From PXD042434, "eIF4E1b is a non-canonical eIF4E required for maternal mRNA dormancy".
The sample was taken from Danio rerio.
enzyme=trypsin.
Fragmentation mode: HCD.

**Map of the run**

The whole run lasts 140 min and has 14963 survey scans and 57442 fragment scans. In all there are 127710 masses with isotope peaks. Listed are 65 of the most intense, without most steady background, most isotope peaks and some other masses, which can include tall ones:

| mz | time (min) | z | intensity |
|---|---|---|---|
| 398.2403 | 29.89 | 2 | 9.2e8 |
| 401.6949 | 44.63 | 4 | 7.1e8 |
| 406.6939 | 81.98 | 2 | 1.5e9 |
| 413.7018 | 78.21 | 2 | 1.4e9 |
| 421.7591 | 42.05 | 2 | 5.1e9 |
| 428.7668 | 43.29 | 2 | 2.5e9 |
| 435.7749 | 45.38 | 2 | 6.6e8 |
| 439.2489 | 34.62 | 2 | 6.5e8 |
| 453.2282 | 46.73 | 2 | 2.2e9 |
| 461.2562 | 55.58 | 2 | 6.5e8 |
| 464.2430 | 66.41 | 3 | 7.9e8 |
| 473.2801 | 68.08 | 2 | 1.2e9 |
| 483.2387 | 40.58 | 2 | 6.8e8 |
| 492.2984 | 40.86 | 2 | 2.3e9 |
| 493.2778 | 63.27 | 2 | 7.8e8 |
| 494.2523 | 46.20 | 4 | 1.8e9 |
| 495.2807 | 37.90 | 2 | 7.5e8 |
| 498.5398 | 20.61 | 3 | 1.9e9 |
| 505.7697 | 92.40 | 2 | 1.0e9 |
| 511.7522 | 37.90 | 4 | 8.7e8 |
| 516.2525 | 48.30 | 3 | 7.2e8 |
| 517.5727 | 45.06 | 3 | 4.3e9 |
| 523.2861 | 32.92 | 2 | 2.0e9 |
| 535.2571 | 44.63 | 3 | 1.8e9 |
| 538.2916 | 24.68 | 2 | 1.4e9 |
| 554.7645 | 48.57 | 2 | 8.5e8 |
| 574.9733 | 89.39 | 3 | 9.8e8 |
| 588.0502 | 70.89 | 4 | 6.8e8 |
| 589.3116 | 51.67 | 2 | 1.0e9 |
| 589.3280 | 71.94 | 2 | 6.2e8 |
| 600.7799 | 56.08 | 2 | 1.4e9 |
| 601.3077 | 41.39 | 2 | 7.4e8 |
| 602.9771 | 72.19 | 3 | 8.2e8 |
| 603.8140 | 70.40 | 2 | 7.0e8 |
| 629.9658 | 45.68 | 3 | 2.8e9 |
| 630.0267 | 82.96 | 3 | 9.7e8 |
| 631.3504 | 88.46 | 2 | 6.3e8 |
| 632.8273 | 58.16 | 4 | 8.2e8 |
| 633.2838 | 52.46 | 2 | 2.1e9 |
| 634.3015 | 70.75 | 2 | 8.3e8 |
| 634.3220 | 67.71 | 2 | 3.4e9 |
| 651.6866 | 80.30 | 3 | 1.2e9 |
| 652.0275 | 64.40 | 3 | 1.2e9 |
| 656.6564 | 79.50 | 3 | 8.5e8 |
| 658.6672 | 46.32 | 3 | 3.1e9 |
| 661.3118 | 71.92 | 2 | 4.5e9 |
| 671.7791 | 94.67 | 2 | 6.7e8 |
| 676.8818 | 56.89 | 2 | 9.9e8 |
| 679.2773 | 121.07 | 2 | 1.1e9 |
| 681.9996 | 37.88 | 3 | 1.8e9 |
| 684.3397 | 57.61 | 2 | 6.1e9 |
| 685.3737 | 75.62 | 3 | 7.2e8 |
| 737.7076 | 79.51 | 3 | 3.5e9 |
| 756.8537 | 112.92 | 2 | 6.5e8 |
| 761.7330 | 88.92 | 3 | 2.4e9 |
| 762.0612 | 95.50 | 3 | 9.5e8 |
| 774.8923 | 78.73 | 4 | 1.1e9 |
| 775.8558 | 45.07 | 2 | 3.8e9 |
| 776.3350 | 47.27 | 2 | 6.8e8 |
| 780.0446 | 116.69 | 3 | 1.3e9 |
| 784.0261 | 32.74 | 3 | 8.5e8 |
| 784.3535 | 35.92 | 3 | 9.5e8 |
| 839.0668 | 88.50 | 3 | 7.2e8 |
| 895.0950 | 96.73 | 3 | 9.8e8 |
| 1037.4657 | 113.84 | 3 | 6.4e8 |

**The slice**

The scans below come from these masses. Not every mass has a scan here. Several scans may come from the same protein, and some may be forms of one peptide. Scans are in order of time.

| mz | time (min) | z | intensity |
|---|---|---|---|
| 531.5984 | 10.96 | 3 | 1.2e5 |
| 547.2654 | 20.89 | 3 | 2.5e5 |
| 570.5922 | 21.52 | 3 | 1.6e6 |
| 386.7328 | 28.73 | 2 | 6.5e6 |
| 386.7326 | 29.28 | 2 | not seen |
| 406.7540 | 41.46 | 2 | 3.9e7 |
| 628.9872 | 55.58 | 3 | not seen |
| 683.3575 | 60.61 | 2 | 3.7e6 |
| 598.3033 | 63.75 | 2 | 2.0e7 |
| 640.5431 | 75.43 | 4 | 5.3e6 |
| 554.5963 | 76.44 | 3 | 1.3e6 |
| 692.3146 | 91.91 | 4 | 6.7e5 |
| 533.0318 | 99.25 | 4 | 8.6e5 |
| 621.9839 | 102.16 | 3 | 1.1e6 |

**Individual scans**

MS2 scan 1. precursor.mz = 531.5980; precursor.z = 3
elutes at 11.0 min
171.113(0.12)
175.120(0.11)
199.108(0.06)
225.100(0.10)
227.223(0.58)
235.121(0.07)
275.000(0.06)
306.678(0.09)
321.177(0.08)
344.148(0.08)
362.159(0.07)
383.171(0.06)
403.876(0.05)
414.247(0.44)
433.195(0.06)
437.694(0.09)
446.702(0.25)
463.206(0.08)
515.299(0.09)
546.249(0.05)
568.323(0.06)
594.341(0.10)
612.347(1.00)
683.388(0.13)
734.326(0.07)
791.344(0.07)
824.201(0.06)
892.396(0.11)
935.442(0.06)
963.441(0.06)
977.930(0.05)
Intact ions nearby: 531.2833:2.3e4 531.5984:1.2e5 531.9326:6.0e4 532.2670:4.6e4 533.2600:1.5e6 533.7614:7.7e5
Peptide matches:
* SHHTTSTGTAPTPAAR (99%)
From: E3 ubiquitin-protein ligase HUWE1 isoform X1 (huwe1, A0AC58IK23)
Peak identities: 175.120: y1; 414.247: y4; 515.299: y5; 612.347: y6; 306.678: y6 2+; 683.388: y7; 225.100: b2; 362.159: b3; 463.206: b4; 594.341: y6-H2O; 344.148: b3-H2O; 546.249: b5-H2O; 734.326: b7-H2O; 791.344: b8-H2O; 892.396: b9-H2O; 446.702: b9-H2O 2+; 963.441: b10-H2O; 171.113: int(PT-CO); 199.108: int(PT)

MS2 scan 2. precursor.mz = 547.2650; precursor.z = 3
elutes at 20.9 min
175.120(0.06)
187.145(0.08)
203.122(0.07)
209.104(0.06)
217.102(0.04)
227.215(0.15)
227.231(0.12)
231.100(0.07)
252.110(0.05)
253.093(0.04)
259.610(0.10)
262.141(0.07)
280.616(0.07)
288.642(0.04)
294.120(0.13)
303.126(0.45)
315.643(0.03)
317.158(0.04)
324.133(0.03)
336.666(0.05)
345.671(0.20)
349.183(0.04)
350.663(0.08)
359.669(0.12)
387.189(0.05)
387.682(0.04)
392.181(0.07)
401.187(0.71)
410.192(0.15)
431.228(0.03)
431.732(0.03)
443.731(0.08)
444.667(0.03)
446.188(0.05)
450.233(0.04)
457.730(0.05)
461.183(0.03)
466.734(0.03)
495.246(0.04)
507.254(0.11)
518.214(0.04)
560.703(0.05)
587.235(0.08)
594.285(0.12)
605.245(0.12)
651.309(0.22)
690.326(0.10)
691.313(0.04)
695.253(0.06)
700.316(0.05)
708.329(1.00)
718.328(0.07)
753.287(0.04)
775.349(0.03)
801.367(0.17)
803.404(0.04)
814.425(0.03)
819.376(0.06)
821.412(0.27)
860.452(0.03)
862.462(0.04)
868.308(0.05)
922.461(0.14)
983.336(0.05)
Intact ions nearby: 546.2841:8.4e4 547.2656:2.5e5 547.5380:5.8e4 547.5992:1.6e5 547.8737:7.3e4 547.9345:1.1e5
Peptide matches:
* HADHGSLTLGGSGTSSR (99%)
From: E3 ubiquitin-protein ligase HUWE1 isoform X1 (huwe1, A0AC58IK23)
Peak identities: 175.120: y1; 349.183: y3; 450.233: y4; 507.254: y5; 594.285: y6; 651.309: y7; 708.329: y8; 821.412: y9; 922.461: y10; 209.104: b2; 324.133: b3; 231.100: b4 2+; 518.214: b5; 259.610: b5 2+; 605.245: b6; 303.126: b6 2+; 718.328: b7; 359.669: b7 2+; 819.376: b8; 410.192: b8 2+; 466.734: b9 2+; 495.246: b10 2+; 288.642: y6-H2O 2+; 690.326: y8-H2O; 803.404: y9-H2O; 587.235: b6-H2O; 294.120: b6-H2O 2+; 700.316: b7-H2O; 350.663: b7-H2O 2+; 801.367: b8-H2O; 401.187: b8-H2O 2+; 457.730: b9-H2O 2+; 253.093: int(DH)

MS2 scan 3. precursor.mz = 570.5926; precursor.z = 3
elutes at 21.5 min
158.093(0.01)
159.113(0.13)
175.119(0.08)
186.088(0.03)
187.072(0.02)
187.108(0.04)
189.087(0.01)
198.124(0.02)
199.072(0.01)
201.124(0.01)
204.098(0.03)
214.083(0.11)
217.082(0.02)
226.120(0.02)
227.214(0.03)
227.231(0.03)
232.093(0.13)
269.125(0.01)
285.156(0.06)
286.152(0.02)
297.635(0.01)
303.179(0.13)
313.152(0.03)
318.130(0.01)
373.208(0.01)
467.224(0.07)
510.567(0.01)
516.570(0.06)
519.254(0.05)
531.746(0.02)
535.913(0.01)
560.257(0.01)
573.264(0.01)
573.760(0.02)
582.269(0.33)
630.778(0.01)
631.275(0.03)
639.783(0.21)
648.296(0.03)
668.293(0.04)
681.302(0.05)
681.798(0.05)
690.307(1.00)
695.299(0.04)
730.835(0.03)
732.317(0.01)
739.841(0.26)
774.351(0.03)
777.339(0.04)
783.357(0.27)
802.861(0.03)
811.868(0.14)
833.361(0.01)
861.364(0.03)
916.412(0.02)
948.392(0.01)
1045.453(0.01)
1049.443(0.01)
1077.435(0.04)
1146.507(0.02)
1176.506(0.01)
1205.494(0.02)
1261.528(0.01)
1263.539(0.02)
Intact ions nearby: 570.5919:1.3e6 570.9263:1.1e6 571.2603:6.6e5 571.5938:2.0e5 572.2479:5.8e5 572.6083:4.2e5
Peptide matches:
* SGSVTDTEREESEQR (99%)
From: E3 ubiquitin-protein ligase HUWE1 isoform X1 (huwe1, A0AC58IK23)
Peak identities: 175.119: y1; 303.179: y2; 519.254: y4; 582.269: y9 2+; 690.307: y11 2+; 739.841: y12 2+; 783.357: y13 2+; 811.868: y14 2+; 232.093: b3; 639.783: b12 2+; 158.093: y1-NH3; 286.152: y2-NH3; 631.275: y5-NH3; 1146.507: y9-NH3; 573.264: y9-H2O 2+; 573.760: y9-NH3 2+; 681.302: y11-H2O 2+; 681.798: y11-NH3 2+; 730.835: y12-H2O 2+; 774.351: y13-H2O 2+; 802.861: y14-H2O 2+; 214.083: b3-H2O; 313.152: b4-H2O; 1045.453: b10-NH3; 1261.528: b12-NH3; 630.778: b12-H2O 2+; 695.299: b13-H2O 2+; 204.098: a3; 159.113: int(SV-CO); 187.108: int(SV); 189.087: int(TD-CO); 199.072: int(TD-H2O); 201.124: int(VT); 217.082: int(TD); 318.130: int(TDT)

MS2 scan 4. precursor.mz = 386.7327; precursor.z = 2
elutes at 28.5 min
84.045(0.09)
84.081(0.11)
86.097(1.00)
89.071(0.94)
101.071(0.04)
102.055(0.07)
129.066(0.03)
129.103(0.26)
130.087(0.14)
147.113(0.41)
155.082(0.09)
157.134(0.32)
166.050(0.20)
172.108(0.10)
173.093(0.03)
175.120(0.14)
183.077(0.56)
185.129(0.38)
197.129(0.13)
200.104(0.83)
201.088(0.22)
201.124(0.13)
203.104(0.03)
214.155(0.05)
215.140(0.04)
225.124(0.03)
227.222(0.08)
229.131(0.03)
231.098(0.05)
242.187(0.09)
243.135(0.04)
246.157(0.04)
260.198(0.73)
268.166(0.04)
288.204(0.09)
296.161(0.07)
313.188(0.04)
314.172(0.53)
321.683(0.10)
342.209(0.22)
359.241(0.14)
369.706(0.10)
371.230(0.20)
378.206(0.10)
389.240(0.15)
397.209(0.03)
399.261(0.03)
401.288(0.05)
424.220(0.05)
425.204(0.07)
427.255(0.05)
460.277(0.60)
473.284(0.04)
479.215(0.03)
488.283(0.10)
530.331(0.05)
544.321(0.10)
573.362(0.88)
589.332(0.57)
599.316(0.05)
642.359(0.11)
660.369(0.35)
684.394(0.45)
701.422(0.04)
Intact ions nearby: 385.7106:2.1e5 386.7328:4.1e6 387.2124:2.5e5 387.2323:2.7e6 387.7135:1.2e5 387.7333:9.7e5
Peptide matches:
* AQIEALK (85%)
* AQLEALK (5%)
From: Dynein axonemal heavy chain 2 (dnah2, A0ACD6B7Q1)
Peak identities (first sequence): 147.113: y1; 260.198: y2; 460.277: y4; 573.362: y5; 701.422: y6; 200.104: b2; 313.188: b3; 129.103: y1-H2O; 130.087: y1-NH3; 242.187: y2-H2O; 684.394: y6-NH3; 342.209: y6-H2O 2+; 183.077: b2-NH3; 296.161: b3-NH3; 424.220: b4-H2O; 425.204: b4-NH3; 172.108: a2; 157.134: int(AL-CO); 173.093: int(EA-CO); 185.129: int(AL); 201.088: int(EA); 215.140: int(IE-CO); 225.124: int(IE-H2O); 243.135: int(IE); 314.172: int(IEA); 427.255: int(IEAL); 84.045: imm(E-H2O); 84.081: imm(K-NH3); 86.097: imm(L/I); 101.071: imm(Q); 102.055: imm(E)

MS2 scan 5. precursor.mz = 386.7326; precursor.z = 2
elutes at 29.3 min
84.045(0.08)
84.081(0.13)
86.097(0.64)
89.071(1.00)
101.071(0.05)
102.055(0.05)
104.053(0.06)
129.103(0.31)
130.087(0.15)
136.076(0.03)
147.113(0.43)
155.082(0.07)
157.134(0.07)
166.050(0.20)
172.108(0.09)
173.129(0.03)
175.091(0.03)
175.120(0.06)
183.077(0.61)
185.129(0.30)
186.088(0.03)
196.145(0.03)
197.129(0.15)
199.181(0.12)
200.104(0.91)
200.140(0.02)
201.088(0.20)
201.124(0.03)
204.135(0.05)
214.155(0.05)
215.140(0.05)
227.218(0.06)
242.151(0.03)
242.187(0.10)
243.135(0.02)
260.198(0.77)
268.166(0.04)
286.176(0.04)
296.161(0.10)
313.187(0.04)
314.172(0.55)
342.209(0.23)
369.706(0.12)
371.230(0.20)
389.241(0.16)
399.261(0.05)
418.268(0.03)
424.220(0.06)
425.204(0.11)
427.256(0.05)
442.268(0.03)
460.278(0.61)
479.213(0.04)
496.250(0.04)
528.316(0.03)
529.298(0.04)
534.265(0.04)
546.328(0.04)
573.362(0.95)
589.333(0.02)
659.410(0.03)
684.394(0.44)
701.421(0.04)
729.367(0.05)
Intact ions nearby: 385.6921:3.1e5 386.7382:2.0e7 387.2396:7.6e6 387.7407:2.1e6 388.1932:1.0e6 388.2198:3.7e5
The same precursor as scan 4. Shared peaks include scan 4's b2, b3, y1, y2, y4, y5 and y6.
Peptide matches:
* AQIEALK (90%)
* AQLEALK (5%)
From: Dynein axonemal heavy chain 2 (dnah2, A0ACD6B7Q1)
Peak identities (first sequence): 147.113: y1; 260.198: y2; 460.278: y4; 573.362: y5; 701.421: y6; 200.104: b2; 313.187: b3; 129.103: y1-H2O; 130.087: y1-NH3; 242.187: y2-H2O; 442.268: y4-H2O; 684.394: y6-NH3; 342.209: y6-H2O 2+; 183.077: b2-NH3; 296.161: b3-NH3; 424.220: b4-H2O; 425.204: b4-NH3; 172.108: a2; 157.134: int(AL-CO); 185.129: int(AL); 201.088: int(EA); 214.155: int(QI-CO); 215.140: int(IE-CO); 242.151: int(QI); 243.135: int(IE); 314.172: int(IEA); 427.256: int(IEAL); 84.045: imm(E-H2O); 84.081: imm(K-NH3); 86.097: imm(L/I); 101.071: imm(Q); 102.055: imm(E)

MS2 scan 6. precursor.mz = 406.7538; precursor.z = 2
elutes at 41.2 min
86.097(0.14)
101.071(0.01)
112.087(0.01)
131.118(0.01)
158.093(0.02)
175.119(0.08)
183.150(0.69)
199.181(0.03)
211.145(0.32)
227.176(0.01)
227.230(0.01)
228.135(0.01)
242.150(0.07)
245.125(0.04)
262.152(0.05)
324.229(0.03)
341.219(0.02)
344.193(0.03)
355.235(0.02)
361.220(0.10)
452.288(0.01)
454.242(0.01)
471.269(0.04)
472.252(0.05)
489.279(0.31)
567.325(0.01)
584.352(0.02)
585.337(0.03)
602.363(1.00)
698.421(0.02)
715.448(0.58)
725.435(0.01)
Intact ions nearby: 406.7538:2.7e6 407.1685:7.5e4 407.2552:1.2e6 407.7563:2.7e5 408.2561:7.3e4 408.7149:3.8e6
Peptide matches:
* PLLQVSR (90%)
From: Myosin-9 isoform X1 (myh9b, A0AC58J082)
Peak identities: 175.119: y1; 262.152: y2; 361.220: y3; 489.279: y4; 602.363: y5; 715.448: y6; 211.145: b2; 324.229: b3; 452.288: b4; 158.093: y1-NH3; 245.125: y2-NH3; 344.193: y3-NH3; 471.269: y4-H2O; 472.252: y4-NH3; 584.352: y5-H2O; 585.337: y5-NH3; 698.421: y6-NH3; 183.150: a2; 199.181: int(LL-CO); 227.176: int(LL); 228.135: int(QV); 242.150: int(LQ); 341.219: int(LQV); 355.235: int(LLQ); 86.097: imm(L/I); 101.071: imm(Q); 112.087: imm(R-NH3)

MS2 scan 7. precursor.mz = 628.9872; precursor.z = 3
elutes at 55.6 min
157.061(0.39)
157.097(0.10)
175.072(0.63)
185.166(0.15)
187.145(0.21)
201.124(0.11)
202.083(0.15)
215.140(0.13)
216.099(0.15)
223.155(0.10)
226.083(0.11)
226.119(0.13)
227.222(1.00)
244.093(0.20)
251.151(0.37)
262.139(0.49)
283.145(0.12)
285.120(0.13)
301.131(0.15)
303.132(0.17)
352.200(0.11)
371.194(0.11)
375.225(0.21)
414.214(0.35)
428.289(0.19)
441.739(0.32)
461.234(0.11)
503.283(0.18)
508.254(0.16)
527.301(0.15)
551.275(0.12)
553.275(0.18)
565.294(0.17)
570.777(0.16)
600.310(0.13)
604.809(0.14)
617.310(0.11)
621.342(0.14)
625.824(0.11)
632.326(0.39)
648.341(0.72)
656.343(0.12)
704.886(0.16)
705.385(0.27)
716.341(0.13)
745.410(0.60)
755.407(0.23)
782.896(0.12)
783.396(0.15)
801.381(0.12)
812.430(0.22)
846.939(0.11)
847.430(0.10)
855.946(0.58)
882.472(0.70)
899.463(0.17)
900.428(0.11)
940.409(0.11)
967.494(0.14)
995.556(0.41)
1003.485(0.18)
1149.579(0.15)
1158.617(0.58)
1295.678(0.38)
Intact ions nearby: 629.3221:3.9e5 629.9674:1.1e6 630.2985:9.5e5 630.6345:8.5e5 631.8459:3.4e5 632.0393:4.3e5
Peptide matches:
* SSSNTLHYIHIEQLDK (99%)
From: E3 ubiquitin-protein ligase HUWE1 isoform X1 (huwe1, A0AC58IK23)
Peak identities: 262.139: y2; 375.225: y3; 503.283: y4; 632.326: y5; 745.410: y6; 882.472: y7; 441.739: y7 2+; 995.556: y8; 1158.617: y9; 1295.678: y10; 648.341: y10 2+; 704.886: y11 2+; 755.407: y12 2+; 812.430: y13 2+; 855.946: y14 2+; 899.463: y15 2+; 175.072: b2; 1003.485: b9; 570.777: b10 2+; 846.939: y14-H2O 2+; 847.430: y14-NH3 2+; 157.061: b2-H2O; 244.093: b3-H2O; 187.145: int(TL-CO); 202.083: int(SN); 215.140: int(TL); 216.099: int(NT); 223.155: int(LH-CO); 251.151: int(LH); 285.120: int(SNT-H2O); 301.131: int(HY); 303.132: int(SNT); 352.200: int(TLH); 371.194: int(IEQ); 414.214: int(LHY); 508.254: int(HIEQ); 527.301: int(LHYI); 551.275: int(HYIH); 705.385: y11 2+ iso1

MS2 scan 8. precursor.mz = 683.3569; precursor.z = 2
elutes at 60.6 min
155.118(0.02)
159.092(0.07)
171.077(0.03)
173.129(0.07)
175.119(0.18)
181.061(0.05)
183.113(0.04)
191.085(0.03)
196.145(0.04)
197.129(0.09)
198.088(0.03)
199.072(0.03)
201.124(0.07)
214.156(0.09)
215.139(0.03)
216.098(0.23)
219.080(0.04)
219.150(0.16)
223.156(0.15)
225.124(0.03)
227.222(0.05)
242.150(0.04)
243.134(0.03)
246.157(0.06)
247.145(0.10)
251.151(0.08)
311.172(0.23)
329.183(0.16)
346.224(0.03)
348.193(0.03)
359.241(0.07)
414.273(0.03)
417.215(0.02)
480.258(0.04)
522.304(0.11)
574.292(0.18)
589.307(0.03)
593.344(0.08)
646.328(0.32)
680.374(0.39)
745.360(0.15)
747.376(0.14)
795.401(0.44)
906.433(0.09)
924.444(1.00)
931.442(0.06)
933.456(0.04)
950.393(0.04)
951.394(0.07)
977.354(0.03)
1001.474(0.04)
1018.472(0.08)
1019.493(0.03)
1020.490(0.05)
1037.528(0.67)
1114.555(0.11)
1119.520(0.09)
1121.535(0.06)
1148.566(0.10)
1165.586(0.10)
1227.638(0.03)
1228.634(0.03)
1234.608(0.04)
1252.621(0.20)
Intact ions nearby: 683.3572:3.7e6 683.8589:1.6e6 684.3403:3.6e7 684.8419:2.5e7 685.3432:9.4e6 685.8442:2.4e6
Peptide matches:
* ISQIEDSAYLAR (99%)
From: Erlin-2 (erlin2, A3QK16)
Peak identities: 175.119: y1; 246.157: y2; 359.241: y3; 522.304: y4; 593.344: y5; 680.374: y6; 795.401: y7; 924.444: y8; 1037.528: y9; 1165.586: y10; 1252.621: y11; 201.124: b2; 329.183: b3; 906.433: y8-H2O; 1148.566: y10-NH3; 574.292: y10-H2O 2+; 1234.608: y11-H2O; 183.113: b2-H2O; 311.172: b3-H2O; 173.129: a2; 198.088: int(SQ-H2O); 214.156: int(QI-CO); 215.139: int(IE-CO); 216.098: int(SQ); 225.124: int(IE-H2O); 242.150: int(QI); 243.134: int(IE)
Another precursor seems to contribute: VFTSWTGGGAAASR [z=2] - 247.145: b2; 348.193: b3; 589.307: y7; 646.328: y8; 747.376: y9; 933.456: y10; 1020.490: y11; 1121.535: y12

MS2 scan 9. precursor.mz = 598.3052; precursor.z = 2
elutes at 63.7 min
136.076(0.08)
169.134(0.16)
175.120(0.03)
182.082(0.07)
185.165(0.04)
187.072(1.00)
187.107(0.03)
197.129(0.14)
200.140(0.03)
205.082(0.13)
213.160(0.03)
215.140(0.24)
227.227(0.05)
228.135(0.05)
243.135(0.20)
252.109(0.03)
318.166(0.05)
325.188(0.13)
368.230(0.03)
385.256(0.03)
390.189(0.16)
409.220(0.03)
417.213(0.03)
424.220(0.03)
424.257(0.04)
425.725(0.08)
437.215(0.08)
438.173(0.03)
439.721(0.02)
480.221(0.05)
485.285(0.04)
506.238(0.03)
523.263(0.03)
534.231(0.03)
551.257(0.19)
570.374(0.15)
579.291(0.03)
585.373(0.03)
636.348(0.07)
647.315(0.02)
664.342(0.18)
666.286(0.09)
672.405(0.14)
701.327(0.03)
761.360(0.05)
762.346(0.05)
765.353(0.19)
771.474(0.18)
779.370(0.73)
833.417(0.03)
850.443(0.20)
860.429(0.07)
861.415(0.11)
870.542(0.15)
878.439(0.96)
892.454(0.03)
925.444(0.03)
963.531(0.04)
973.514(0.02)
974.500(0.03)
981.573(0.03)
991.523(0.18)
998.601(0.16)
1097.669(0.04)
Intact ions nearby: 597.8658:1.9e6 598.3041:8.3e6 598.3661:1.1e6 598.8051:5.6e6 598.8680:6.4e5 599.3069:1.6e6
Peptide matches: no peptide assigned

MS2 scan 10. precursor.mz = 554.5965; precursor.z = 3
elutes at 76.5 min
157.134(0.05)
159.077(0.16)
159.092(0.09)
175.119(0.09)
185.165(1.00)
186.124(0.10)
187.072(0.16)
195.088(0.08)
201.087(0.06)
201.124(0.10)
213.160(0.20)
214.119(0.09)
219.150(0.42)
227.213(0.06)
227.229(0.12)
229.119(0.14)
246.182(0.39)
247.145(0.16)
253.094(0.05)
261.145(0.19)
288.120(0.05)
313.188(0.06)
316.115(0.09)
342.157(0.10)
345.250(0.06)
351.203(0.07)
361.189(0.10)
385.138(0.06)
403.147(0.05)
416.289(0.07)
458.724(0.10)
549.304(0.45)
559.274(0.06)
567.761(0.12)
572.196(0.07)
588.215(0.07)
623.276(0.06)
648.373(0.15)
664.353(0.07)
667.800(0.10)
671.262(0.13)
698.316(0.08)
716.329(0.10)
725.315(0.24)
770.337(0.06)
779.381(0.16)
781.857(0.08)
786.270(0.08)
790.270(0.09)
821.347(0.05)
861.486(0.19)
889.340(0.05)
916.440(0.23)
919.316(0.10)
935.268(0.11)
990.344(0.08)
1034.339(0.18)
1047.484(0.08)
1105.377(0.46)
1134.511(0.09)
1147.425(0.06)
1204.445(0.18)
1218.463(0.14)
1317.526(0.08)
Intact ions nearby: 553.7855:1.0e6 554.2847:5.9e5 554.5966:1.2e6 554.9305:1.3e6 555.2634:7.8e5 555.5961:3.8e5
Peptide matches:
* VLDAESMHDC[+45.9877]VAVVK (90%)
From: E3 ubiquitin-protein ligase HUWE1 isoform X1 (huwe1, A0AC58IK23)
Peak identities: 246.182: y2; 345.250: y3; 416.289: y4; 664.353: y6; 779.381: y7; 916.440: y8; 458.724: y8 2+; 1047.484: y9; 1134.511: y10; 567.761: y10 2+; 667.800: y12 2+; 725.315: y13 2+; 781.857: y14 2+; 213.160: b2; 1147.425: b10; 1317.526: b12; 623.276: y11-H2O 2+; 185.165: a2; 288.120: int(AES); 316.115: int(DAE); 403.147: int(DAES)
Another precursor seems to contribute: FVNVVPTFGK [z=2] - 247.145: b2; 351.203: y3; 361.189: b3; 549.304: y5; 648.373: y6; 861.486: y8

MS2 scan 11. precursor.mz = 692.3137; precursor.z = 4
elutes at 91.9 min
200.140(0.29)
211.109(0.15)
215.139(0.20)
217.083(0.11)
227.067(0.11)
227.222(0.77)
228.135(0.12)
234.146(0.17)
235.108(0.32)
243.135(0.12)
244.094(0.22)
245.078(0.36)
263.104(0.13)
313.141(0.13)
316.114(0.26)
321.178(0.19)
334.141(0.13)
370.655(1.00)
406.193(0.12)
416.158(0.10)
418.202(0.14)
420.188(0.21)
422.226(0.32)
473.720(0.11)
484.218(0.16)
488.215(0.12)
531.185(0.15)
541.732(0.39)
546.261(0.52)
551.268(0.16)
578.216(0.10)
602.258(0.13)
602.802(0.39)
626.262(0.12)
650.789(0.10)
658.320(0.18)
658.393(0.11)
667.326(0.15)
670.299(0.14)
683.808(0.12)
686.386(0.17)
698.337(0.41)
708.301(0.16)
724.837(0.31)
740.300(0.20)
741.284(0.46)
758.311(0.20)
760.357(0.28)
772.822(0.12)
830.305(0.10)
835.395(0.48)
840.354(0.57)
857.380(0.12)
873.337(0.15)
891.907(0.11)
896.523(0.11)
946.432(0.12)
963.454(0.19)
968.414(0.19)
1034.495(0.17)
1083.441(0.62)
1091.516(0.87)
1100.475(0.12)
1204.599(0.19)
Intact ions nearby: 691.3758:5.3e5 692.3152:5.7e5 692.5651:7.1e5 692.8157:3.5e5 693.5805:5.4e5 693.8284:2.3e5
Peptide matches:
* QVDYHDVQDFADEIGAQHFETSSK (99%)
From: Ras-related protein Rab-24 (rab24, Q4KME1)
Peak identities: 234.146: y2; 321.178: y3; 422.226: y4; 551.268: y5; 698.337: y6; 835.395: y7; 418.202: y7 2+; 963.454: y8; 1034.495: y9; 1091.516: y10; 546.261: y10 2+; 1204.599: y11; 602.802: y11 2+; 667.326: y12 2+; 724.837: y13 2+; 760.357: y14 2+; 228.135: b2; 758.311: b6; 857.380: b7; 1100.475: b9; 946.432: y8-NH3; 473.720: y8-NH3 2+; 658.320: y12-H2O 2+; 211.109: b2-NH3; 488.215: b4-H2O; 626.262: b5-NH3; 313.141: b5-H2O 2+; 740.300: b6-H2O; 741.284: b6-NH3; 370.655: b6-H2O 2+; 840.354: b7-NH3; 420.188: b7-H2O 2+; 968.414: b8-NH3; 484.218: b8-H2O 2+; 1083.441: b9-NH3; 541.732: b9-H2O 2+; 650.789: b11-H2O 2+; 708.301: b12-H2O 2+; 772.822: b13-H2O 2+; 200.140: a2; 215.139: int(EI-CO); 217.083: int(DE-CO); 227.067: int(DE-H2O); 235.108: int(DF-CO); 243.135: int(EI); 244.094: int(QD); 245.078: int(DE); 263.104: int(DF); 316.114: int(ADE); 334.141: int(DFA); 416.158: int(DYH); 531.185: int(DYHD)

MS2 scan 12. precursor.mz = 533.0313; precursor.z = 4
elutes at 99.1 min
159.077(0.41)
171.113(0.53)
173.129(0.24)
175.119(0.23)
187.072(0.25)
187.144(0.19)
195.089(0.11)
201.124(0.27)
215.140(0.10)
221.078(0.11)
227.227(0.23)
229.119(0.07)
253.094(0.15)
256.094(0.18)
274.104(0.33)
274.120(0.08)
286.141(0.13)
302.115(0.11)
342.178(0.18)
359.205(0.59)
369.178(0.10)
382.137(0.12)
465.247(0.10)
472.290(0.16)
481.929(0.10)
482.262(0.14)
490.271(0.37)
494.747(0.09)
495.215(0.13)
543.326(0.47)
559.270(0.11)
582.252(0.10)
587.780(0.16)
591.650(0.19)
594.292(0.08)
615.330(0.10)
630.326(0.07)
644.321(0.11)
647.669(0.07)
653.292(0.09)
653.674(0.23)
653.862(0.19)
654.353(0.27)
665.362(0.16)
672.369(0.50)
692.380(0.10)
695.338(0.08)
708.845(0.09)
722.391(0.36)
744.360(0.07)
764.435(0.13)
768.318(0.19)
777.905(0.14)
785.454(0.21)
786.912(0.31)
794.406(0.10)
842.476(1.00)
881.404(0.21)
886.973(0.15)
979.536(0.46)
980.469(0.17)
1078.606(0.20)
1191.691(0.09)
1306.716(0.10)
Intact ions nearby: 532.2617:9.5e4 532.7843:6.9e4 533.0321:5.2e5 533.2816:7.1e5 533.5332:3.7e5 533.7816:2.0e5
Peptide matches: not identified

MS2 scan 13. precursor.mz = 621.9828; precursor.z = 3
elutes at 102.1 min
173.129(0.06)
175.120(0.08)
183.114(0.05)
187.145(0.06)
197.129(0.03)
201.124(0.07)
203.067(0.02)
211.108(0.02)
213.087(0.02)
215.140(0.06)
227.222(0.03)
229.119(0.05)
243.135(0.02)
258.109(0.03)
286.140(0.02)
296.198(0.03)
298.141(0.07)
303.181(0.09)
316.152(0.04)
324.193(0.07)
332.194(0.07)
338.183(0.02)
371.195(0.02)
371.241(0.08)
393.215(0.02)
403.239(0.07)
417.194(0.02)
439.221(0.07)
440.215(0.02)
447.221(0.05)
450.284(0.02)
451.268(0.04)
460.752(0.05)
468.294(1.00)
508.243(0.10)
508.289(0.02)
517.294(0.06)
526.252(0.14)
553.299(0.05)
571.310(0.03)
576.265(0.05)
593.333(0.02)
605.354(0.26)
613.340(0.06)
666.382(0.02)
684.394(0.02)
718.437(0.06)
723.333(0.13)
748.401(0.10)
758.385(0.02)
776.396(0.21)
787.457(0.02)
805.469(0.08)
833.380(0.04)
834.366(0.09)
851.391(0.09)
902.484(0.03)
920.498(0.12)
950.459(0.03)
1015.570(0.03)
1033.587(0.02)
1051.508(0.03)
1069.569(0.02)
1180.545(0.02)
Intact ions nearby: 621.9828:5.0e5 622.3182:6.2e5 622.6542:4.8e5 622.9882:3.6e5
Peptide matches:
* LTVADALETVQFEDGQK (99%)
From: cAMP-dependent protein kinase type I-alpha regulatory subunit (prkar1aa, Q5I0F6)
Peak identities: 332.194: y3; 447.221: y4; 576.265: y5; 723.333: y6; 851.391: y7; 950.459: y8; 1051.508: y9; 1180.545: y10; 215.140: b2; 571.310: b6; 684.394: b7; 833.380: y7-H2O; 834.366: y7-NH3; 417.194: y7-H2O 2+; 197.129: b2-H2O; 296.198: b3-H2O; 553.299: b6-H2O; 666.382: b7-H2O; 187.145: a2; 258.109: int(ADA); 286.140: int(VAD); 371.195: int(ADAL)

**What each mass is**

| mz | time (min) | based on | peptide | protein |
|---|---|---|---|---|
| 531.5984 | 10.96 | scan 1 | SHHTTSTGTAPTPAAR | huwe1 |
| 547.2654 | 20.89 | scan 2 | HADHGSLTLGGSGTSSR | huwe1 |
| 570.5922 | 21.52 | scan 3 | SGSVTDTEREESEQR | huwe1 |
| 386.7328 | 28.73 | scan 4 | AQIEALK | dnah2 |
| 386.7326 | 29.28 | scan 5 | AQIEALK | dnah2 |
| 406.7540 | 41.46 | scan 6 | PLLQVSR | myh9b |
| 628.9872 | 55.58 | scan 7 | SSSNTLHYIHIEQLDK | huwe1 |
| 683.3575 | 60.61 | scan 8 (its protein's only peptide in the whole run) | ISQIEDSAYLAR | erlin2 (rests on one peptide) |
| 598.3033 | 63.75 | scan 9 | unlabelled | - |
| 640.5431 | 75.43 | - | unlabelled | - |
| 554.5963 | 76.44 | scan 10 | VLDAESMHDC[+45.9877]VAVVK | huwe1 |
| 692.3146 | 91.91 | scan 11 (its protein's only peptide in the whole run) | QVDYHDVQDFADEIGAQHFETSSK | rab24 (rests on one peptide) |
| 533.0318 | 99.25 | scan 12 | unlabelled | - |
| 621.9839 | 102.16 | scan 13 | LTVADALETVQFEDGQK | prkar1aa |

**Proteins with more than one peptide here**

- Scans 1, 2, 3, 7 and 10: 5 peptides of E3 ubiquitin-protein ligase HUWE1 isoform X1 (huwe1, A0AC58IK23). These scans cover residues 216-231, 1118-1133, 1766-1780, 2601-2617 and 2736-2750 of its 4569 residues.